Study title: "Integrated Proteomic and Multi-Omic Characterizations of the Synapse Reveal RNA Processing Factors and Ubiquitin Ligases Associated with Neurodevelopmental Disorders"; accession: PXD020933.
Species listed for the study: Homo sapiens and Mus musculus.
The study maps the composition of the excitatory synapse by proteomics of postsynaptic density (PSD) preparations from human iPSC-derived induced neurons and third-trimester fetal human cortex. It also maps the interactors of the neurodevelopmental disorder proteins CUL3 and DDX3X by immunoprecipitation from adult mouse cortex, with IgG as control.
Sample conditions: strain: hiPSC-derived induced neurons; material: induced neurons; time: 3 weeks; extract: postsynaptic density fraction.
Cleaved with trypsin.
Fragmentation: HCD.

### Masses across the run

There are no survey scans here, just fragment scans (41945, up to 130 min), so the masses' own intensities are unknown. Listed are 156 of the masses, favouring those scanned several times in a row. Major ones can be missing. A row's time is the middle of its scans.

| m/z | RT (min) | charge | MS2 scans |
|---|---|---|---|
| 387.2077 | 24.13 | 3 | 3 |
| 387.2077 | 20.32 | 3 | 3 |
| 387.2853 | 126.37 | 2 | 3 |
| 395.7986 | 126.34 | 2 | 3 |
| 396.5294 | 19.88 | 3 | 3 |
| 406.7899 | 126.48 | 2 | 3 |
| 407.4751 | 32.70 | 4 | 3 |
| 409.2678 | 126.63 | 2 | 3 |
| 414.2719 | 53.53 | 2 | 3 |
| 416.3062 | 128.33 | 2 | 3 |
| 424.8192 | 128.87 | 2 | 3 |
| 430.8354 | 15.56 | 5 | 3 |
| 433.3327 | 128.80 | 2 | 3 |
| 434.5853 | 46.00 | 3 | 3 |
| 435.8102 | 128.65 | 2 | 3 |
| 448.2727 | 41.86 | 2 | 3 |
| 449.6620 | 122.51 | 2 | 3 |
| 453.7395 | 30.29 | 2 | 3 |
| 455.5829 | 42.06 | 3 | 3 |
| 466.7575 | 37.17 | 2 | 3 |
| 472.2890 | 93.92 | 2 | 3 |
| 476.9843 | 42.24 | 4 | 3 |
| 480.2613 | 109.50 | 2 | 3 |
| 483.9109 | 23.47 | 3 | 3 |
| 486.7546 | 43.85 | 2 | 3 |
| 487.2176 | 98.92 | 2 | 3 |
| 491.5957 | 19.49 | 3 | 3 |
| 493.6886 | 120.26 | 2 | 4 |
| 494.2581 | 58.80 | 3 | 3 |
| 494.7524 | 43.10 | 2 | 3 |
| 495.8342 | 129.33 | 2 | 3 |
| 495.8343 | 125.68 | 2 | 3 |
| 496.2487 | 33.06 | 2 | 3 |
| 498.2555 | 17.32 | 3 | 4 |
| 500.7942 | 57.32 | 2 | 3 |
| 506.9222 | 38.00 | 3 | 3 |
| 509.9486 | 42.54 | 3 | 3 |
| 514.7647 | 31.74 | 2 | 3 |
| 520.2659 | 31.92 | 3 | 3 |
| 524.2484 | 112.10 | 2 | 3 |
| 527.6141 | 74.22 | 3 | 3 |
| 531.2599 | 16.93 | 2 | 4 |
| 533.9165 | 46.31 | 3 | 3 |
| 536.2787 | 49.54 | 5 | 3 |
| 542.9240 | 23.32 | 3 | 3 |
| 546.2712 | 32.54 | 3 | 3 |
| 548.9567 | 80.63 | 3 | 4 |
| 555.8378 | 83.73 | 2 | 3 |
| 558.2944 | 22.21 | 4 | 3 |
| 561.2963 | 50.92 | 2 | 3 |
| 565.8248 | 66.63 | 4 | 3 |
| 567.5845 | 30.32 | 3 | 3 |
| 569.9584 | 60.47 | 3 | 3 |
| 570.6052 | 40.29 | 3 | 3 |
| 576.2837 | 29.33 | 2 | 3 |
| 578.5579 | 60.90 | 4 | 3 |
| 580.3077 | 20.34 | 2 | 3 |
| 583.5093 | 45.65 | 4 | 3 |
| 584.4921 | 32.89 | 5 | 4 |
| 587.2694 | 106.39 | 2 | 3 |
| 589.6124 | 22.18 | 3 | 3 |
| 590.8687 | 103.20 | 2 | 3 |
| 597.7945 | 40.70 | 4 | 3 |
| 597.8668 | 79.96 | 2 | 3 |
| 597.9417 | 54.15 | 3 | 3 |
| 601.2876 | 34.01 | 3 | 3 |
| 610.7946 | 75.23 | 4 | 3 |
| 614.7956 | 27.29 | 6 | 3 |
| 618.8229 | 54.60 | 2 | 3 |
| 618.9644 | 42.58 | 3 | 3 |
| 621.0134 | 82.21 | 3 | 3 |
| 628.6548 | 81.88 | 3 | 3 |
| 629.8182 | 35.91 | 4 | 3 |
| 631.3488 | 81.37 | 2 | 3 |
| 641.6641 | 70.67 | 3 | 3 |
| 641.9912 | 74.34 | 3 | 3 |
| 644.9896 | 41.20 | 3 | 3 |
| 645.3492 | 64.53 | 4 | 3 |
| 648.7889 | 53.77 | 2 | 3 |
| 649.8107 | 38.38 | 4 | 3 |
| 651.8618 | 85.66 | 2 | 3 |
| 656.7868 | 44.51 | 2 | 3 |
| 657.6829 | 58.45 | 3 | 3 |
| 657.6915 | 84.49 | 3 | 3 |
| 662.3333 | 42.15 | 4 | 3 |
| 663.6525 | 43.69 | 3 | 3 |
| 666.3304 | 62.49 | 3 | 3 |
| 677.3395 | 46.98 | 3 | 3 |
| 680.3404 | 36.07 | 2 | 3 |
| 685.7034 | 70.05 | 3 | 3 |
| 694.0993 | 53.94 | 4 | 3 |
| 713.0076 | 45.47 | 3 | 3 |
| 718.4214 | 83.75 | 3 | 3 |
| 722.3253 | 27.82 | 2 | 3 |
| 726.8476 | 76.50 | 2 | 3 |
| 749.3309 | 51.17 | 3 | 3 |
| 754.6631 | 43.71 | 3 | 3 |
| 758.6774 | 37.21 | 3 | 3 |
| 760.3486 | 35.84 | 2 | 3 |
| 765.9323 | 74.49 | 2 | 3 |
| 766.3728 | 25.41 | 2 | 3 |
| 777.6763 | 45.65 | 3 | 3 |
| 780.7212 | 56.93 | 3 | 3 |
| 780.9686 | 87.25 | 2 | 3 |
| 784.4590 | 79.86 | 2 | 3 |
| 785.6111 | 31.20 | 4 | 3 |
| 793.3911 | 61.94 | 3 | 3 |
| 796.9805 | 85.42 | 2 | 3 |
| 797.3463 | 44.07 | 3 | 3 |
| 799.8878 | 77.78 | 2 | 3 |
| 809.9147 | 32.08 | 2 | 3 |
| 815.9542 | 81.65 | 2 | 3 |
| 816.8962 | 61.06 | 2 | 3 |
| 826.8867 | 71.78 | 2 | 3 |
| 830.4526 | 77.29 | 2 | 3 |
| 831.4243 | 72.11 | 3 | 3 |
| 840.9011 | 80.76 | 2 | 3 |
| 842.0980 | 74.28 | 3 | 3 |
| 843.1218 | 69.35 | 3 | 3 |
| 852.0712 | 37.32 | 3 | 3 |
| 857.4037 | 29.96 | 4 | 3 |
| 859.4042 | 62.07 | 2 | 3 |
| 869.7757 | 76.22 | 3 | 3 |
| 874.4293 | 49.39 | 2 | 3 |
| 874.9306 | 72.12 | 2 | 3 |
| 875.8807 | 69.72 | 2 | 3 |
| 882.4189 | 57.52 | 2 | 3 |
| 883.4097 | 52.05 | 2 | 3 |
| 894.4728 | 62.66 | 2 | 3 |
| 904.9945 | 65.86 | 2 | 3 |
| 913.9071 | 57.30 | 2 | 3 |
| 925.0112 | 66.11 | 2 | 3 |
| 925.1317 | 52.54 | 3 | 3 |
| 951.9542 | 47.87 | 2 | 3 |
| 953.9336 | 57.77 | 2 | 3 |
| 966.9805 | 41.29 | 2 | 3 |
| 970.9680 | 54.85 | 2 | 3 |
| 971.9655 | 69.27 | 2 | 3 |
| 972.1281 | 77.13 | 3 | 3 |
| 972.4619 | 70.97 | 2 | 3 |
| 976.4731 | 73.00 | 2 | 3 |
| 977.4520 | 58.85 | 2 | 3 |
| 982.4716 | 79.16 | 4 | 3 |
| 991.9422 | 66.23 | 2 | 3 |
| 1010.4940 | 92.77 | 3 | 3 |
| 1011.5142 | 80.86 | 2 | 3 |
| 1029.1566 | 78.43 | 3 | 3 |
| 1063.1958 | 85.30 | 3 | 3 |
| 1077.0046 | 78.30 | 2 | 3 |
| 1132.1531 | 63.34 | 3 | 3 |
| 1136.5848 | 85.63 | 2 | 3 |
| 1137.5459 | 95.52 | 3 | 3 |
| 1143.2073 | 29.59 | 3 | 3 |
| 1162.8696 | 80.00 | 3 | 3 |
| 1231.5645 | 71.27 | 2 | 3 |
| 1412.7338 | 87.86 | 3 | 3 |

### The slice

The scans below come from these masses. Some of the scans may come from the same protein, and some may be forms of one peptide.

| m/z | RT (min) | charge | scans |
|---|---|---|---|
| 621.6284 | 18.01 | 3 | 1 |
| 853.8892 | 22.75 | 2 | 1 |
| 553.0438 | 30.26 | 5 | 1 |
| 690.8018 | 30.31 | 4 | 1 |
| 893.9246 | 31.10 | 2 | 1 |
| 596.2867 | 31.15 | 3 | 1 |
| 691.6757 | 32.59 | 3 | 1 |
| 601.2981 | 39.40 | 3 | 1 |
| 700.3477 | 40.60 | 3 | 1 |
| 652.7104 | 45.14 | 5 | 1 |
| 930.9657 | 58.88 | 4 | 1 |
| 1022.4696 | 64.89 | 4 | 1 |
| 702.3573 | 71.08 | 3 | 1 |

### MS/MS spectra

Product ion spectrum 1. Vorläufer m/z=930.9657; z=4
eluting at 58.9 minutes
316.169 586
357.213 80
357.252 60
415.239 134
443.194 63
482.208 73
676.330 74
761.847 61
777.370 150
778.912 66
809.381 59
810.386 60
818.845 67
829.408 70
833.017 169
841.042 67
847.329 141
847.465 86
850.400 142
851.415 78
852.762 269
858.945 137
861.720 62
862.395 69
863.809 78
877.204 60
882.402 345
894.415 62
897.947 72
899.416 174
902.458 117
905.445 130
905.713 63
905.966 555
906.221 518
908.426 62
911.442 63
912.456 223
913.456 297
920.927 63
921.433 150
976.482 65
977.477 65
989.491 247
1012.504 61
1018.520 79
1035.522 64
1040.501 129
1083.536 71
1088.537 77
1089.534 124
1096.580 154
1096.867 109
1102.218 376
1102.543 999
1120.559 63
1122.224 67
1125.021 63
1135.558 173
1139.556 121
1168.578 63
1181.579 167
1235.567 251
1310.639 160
Ranking: {"AMIVPSSPSKTPEEVSTPAEEEKLYLQTPTSSER picked at isotope +2": "very likely, 90%"}
From: Ankyrin-2 (ANK2, Q01484)
Peak annotations:
ion	m/z
b3	316.169
b4	415.239
y6	676.330
y7	777.370
y8	905.445
b18-NH3^2	911.442
y17^2	989.491
y9	1018.520
y19^2	1083.536
y30^3	1102.218
y30^3 iso1	1102.543
y10	1181.579
y23^2	1310.639

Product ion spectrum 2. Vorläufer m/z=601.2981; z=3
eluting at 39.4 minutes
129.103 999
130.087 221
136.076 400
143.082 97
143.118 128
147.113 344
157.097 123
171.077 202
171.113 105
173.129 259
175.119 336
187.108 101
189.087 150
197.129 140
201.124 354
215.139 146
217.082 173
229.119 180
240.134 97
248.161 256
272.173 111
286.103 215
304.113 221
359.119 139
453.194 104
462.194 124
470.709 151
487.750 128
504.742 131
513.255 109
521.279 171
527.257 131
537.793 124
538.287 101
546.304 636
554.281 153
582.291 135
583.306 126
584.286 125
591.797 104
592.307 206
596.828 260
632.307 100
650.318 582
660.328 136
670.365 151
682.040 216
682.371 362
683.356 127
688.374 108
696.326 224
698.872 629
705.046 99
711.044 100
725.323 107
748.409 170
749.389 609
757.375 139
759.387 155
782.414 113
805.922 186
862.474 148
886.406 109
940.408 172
Ranking: {"DGKHATDTNLVEC(+57.02)LTK": "very likely, 90%"}
From: Ankyrin-2 (ANK2, Q01484)
Peak annotations:
ion	m/z
y1-H2O	129.103
y1-NH3	130.087
y1	147.113
y2	248.161
b9-NH3^2	462.194
b9^2	470.709
y4	521.279
b10^2	527.257
y5-H2O	632.307
y5	650.318
b7	725.323
y6	749.389
y7	862.474
b9	940.408

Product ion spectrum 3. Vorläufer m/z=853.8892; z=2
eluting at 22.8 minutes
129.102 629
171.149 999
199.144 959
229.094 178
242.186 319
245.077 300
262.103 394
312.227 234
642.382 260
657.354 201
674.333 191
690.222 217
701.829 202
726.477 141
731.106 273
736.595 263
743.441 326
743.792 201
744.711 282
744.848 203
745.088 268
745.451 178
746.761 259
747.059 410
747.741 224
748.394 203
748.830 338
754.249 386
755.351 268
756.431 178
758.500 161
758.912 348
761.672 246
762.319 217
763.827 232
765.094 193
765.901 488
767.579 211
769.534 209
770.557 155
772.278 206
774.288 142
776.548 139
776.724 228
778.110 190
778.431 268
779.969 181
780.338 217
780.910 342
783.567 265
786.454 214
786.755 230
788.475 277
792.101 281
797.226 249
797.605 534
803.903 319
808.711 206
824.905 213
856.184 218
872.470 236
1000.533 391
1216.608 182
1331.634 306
Ranking: {"VVLKSDTEQSEDNNE": "near certain, 99%"}
From: Ankyrin-2 (ANK2, Q01484)
Peak annotations:
ion	m/z
a2	171.149
b2	199.144
y2-NH3	245.077
y2	262.103
b3	312.227
b6	642.382
y6-NH3	690.222
b8	872.470
b9	1000.533
b11	1216.608
b12	1331.634

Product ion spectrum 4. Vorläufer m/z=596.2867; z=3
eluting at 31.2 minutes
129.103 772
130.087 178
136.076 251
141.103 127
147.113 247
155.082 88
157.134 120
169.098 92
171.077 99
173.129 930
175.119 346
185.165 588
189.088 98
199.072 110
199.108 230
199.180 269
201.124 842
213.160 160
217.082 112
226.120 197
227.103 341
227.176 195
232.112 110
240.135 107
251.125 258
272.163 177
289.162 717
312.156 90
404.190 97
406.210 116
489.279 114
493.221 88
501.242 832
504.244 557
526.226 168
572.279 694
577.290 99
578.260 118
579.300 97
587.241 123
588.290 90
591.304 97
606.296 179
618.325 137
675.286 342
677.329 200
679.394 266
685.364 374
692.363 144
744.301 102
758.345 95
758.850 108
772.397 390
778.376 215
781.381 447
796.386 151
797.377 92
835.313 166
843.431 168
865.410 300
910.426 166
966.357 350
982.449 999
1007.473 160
Ranking: {"TVAPQGQDM(+15.99)ASIAPDNR": "near certain, 99%"}
From: Ankyrin-2 (ANK2, Q01484)
Peak annotations:
ion	m/z
a2	173.129
y1	175.119
b2	201.124
y4^2	251.125
b3	272.163
y2	289.162
y3	404.190
y4	501.242
internal PQGQD	526.226
y5	572.279
y6	685.364
y14^2	758.345
y14^2 iso1	758.850
y7	772.397
b8	797.377
y8	843.431

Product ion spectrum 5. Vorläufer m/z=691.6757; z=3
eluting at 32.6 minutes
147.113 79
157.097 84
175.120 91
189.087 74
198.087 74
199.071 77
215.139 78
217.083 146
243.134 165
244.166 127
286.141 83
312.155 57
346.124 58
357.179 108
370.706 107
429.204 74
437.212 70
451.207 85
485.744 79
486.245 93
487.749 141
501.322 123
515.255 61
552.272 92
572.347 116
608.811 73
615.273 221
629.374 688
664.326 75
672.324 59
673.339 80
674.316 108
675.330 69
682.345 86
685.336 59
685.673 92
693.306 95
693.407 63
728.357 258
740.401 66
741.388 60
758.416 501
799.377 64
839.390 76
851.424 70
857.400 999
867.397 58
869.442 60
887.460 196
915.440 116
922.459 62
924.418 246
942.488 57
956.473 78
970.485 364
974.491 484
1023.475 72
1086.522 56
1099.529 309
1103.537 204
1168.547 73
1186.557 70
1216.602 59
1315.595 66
Ranking: {"ERAEELELESEEGATRPK": "near certain, 99%"}
From: Ankyrin-2 (ANK2, Q01484)
Peak annotations:
ion	m/z
y1	147.113
internal ES-CO	189.087
internal ES-H2O	199.071
internal EL-CO	215.139
internal ES	217.083
internal EL	243.134
y2	244.166
internal ESE	346.124
y7-H2O^2	370.706
b7^2	429.204
b8^2	485.744
b8^2 iso1	486.245
y9^2	487.749
y10^2	552.272
y5	572.347
y11^2	608.811
b5	615.273
y6	629.374
y12-H2O^2	664.326
y12^2	673.339
precursor-H2O^3	685.673
b6	728.357
y7-H2O	740.401
y7-NH3	741.388
y7	758.416
b7-H2O	839.390
b7	857.400
y8-H2O	869.442
y8	887.460
b16^2	915.440
a8	942.488
y9-H2O	956.473
b8	970.485
y9	974.491
b9	1099.529
y10	1103.537
b10-H2O	1168.547
b10	1186.557
b11	1315.595

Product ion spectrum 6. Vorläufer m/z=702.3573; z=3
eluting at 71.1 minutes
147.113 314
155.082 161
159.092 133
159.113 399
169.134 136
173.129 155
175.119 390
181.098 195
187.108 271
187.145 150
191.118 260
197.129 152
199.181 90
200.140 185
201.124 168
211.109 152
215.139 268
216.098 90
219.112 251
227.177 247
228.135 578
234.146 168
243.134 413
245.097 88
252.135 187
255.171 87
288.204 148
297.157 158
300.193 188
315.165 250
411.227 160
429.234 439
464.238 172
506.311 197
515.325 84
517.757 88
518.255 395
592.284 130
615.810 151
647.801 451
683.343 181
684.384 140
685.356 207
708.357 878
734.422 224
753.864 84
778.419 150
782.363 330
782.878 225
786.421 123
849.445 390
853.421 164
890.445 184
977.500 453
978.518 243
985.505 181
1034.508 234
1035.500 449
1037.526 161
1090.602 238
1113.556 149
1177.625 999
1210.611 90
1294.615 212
Ranking: {"SVIEIPTAPM(+15.99)ENVPFTESK": "near certain, 99%"}
From: Ankyrin-2 (ANK2, Q01484)
Peak annotations:
ion	m/z
y1	147.113
a2	159.113
b2	187.108
y2	234.146
b3	300.193
b4-H2O	411.227
b4	429.234
y4	464.238
y11^2	647.801
y6	708.357
y14^2	782.363
b10-H2O	1037.526
y11	1294.615

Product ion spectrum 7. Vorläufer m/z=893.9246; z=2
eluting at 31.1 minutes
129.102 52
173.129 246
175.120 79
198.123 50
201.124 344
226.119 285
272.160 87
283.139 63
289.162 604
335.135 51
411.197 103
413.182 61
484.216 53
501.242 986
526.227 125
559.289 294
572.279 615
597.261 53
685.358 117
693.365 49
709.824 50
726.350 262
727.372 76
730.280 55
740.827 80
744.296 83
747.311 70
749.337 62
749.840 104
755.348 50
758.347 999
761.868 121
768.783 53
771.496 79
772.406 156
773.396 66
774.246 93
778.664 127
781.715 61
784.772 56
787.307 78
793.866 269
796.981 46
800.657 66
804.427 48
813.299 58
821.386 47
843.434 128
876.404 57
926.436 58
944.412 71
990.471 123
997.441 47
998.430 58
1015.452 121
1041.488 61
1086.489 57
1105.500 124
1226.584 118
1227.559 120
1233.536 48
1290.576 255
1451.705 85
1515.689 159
The same neutral mass as scan 4, in a different charge state and at about the same time. Recurring here: scan 4's b3, y1, y2, y4, y5, y6, y8 and y14^2.
Ranking: {"TVAPQGQDM(+15.99)ASIAPDNR": "near certain, 99%"}
From: Ankyrin-2 (ANK2, Q01484)
Peak annotations:
ion	m/z
a2	173.129
y1	175.120
internal PQ-CO	198.123
b2	201.124
internal PQ	226.119
b3	272.160
internal PQG	283.139
y2	289.162
internal PQGQ	411.197
y4-NH3	484.216
y4	501.242
internal PQGQD	526.227
y5	572.279
y6	685.358
y13^2	709.824
y14-CH4SO^2	726.350
y14-H2O^2	749.337
y14-NH3^2	749.840
y14^2	758.347
y15-CH4SO^2	761.868
y15^2	793.866
y8	843.434
b9	944.412
y9	990.471
b10-H2O	997.441
b10-NH3	998.430
b10	1015.452
y10	1105.500
y12-CH4SO	1226.584
y12	1290.576
y14	1515.689

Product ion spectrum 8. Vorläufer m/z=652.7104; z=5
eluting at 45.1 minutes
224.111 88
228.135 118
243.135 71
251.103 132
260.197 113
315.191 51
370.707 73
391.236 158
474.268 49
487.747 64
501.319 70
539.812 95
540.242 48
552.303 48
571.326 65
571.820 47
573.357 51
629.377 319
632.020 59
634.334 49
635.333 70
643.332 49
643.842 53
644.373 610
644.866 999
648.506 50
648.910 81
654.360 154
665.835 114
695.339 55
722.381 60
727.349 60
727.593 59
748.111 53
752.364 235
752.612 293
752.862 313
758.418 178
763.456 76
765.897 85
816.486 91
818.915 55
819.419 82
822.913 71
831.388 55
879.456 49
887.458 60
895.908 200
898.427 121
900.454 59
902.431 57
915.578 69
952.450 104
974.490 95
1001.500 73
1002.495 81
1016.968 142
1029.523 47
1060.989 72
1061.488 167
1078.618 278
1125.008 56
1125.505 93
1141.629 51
Ranking: {"SYTETETESRERAEELELESEEGATRPK picked at isotope +3": "toss-up, 60%", "another sequence or form": "toss-up, 40%"}
From: Ankyrin-2 (ANK2, Q01484), if the peptide is right
Peak annotations:
ion	m/z
b2	251.103
y6^2	315.191
y7-H2O^2	370.707
y9^2	487.747
y4	501.319
y6	629.377
precursor-H2O^5	648.506
y7	758.418
y8	887.458
y9	974.490

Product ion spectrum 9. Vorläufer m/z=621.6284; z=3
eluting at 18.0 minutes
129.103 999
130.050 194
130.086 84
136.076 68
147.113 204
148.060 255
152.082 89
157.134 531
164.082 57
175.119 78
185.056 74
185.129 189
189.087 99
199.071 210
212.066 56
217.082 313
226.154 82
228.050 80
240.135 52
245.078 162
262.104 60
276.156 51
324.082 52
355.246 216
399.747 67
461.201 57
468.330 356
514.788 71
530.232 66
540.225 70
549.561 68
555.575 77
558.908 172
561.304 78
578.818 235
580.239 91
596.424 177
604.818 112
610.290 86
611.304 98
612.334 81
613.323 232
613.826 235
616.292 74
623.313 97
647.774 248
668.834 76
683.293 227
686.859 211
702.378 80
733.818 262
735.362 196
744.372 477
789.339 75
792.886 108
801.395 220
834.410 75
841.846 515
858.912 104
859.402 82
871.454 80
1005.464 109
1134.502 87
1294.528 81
Against scan 3, the neutral mass is about 156.10 Da heavier. Recurring here: that scan's y2. Moved by the same mass: scan 3's b2 to 355.246 (b3 here), b3 to 468.330 (b4 here).
Ranking: {"RVVLKSDTEQSEDNNE": "near certain, 99%"}
From: Ankyrin-2 (ANK2, Q01484)
Peak annotations:
ion	m/z
y1-H2O	130.050
y1	148.060
b4-NH3^2	226.154
y2-NH3	245.078
y2	262.104
b3	355.246
b7^2	399.747
b4	468.330
b9^2	514.788
b10^2	578.818
b5	596.424
b11-H2O^2	613.323
b11-NH3^2	613.826
b12^2	686.859
b13-H2O^2	735.362
b13^2	744.372
b14-NH3^2	792.886
b14^2	801.395

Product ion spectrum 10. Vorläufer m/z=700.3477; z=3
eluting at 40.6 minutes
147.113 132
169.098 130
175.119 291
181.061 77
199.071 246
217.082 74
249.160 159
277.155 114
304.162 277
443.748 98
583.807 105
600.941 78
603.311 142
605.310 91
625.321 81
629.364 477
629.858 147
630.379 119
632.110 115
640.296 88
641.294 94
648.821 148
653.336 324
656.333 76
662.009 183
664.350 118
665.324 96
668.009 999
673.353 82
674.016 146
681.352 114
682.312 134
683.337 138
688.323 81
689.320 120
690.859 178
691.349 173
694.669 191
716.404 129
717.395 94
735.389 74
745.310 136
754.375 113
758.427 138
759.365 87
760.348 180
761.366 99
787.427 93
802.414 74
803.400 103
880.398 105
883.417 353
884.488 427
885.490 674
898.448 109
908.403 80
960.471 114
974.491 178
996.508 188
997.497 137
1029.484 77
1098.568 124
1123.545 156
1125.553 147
Ranking: not identified

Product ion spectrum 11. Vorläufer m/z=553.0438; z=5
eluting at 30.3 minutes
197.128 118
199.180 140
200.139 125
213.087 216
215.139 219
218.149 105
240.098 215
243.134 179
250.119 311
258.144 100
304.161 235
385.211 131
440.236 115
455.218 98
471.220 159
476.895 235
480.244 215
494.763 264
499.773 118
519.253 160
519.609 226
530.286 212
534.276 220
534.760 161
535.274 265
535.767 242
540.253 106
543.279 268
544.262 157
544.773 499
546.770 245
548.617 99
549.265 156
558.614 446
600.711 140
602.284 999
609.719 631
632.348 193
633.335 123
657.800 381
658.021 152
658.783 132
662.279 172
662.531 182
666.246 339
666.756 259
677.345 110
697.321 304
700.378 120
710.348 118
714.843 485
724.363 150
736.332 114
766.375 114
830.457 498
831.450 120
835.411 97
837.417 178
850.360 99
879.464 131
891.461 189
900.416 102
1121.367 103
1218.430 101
Ranking: {"IPDEN(+0.98)GHDHAEDPQDEQERIEER picked at isotope +2": "likely, 80%", "another sequence or form": "long shot, 20%"}
From: Ankyrin-2 (ANK2, Q01484), if the peptide is right
Peak annotations:
ion	m/z
y2	304.161
b4	455.218
y11^3	476.895
y7^2	480.244
y8-H2O^2	535.767
y8^2	544.773
y9^2	602.284
y10-NH3^2	657.800
y11^2	714.843
y21^3	850.360

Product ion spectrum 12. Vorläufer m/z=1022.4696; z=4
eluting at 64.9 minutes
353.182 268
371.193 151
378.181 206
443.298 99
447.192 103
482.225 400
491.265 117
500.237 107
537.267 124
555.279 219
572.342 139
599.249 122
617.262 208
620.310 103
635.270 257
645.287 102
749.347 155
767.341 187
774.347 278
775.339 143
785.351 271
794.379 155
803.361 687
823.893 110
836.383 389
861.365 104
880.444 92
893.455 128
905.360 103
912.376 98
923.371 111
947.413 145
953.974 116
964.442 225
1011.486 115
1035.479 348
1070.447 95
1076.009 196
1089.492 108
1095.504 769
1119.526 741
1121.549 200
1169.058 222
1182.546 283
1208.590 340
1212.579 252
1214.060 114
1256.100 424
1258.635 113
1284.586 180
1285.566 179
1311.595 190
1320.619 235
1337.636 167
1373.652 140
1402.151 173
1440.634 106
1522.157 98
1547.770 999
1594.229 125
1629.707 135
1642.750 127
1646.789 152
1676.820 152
Ranking: {"TM(+15.99)PTSTPAPPSAEYESSVSEDFLSSVDEENKADEAKPK": "near certain, 99%"}
From: Ankyrin-2 (ANK2, Q01484)
Peak annotations:
ion	m/z
internal APPS	353.182
y7-NH3^2	371.193
y4	443.298
b4	447.192
internal PPSAE	482.225
internal PTSTPA	555.279
y5	572.342
b6-H2O	617.262
b6	635.270
internal PPSAEY	645.287
b8-H2O	785.351
b8	803.361
y15^2	823.893
y16^2	880.444
y17^2	953.974
y18^2	1011.486
y19^2	1076.009
y30^3	1095.504
y20^2	1119.526
y21^2	1169.058
y22^2	1212.579
y23^2	1256.100
y11	1258.635
b13	1284.586
y24-H2O^2	1311.595
y24^2	1320.619
y12	1373.652
y25^2	1402.151
y29^2	1594.229
y30^2	1642.750
y15	1646.789

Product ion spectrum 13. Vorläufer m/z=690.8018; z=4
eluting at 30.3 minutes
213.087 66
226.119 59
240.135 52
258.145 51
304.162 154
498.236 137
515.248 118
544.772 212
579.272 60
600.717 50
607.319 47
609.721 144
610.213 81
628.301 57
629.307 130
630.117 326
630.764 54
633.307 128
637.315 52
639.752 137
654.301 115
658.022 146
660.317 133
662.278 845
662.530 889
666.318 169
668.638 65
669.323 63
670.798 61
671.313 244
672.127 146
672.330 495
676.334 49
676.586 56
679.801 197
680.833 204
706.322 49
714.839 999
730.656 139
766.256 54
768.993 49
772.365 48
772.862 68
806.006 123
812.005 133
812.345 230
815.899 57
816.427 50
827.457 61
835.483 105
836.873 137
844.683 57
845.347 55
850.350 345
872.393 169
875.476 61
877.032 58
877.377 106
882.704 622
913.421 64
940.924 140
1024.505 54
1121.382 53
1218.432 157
Ranking: {"IPDEN(+0.98)GHDHAEDPQDEQERIEER picked at isotope +1": "very likely, 85%", "another sequence or form": "long shot, 15%"}
From: Ankyrin-2 (ANK2, Q01484)
Peak annotations:
ion	m/z
y2	304.162
y8^2	544.772
y22^4	662.278
y22^4 iso1	662.530
y10^2	666.318
y11-NH3^2	706.322
y11^2	714.839
y18^3	730.656
y19^3	768.993
y12^2	772.365
y12^2 iso1	772.862
y20^3	812.005
y20^3 iso1	812.345
y13^2	836.873
y21^3	850.350
y14^2	872.393
y22^3	882.704
y15^2	940.924

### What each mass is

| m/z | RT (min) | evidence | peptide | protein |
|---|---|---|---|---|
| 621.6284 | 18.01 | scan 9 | RVVLKSDTEQSEDNNE | ANK2 |
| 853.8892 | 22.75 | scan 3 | VVLKSDTEQSEDNNE | ANK2 |
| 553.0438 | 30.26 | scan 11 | IPDEN(+0.98)GHDHAEDPQDEQERIEER picked at isotope +2 (uncertain) | ANK2, if the peptide is right |
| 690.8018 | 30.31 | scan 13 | IPDEN(+0.98)GHDHAEDPQDEQERIEER picked at isotope +1 | ANK2 |
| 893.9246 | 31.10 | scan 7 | TVAPQGQDM(+15.99)ASIAPDNR | ANK2 |
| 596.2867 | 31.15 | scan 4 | TVAPQGQDM(+15.99)ASIAPDNR | ANK2 |
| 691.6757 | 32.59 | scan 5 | ERAEELELESEEGATRPK | ANK2 |
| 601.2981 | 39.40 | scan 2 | DGKHATDTNLVEC(+57.02)LTK | ANK2 |
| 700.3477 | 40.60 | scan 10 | unknown | - |
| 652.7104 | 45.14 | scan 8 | SYTETETESRERAEELELESEEGATRPK picked at isotope +3 (uncertain) | ANK2, if the peptide is right |
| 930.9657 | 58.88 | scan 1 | AMIVPSSPSKTPEEVSTPAEEEKLYLQTPTSSER picked at isotope +2 | ANK2 |
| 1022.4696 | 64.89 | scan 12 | TM(+15.99)PTSTPAPPSAEYESSVSEDFLSSVDEENKADEAKPK | ANK2 |
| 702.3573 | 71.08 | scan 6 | SVIEIPTAPM(+15.99)ENVPFTESK | ANK2 |

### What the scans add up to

- Scans 1, 2, 3, 4, 5, 6, 7, 9, 12 and 13: 9 peptides of Ankyrin-2 (ANK2, Q01484). These scans cover residues 3283-3301, 3308-3345, 3371-3387, 3419-3436, 3550-3572, 3624-3639, 3787-3820 and 3942-3957 of its 3957 residues. Scans 8 and 11 may belong here too.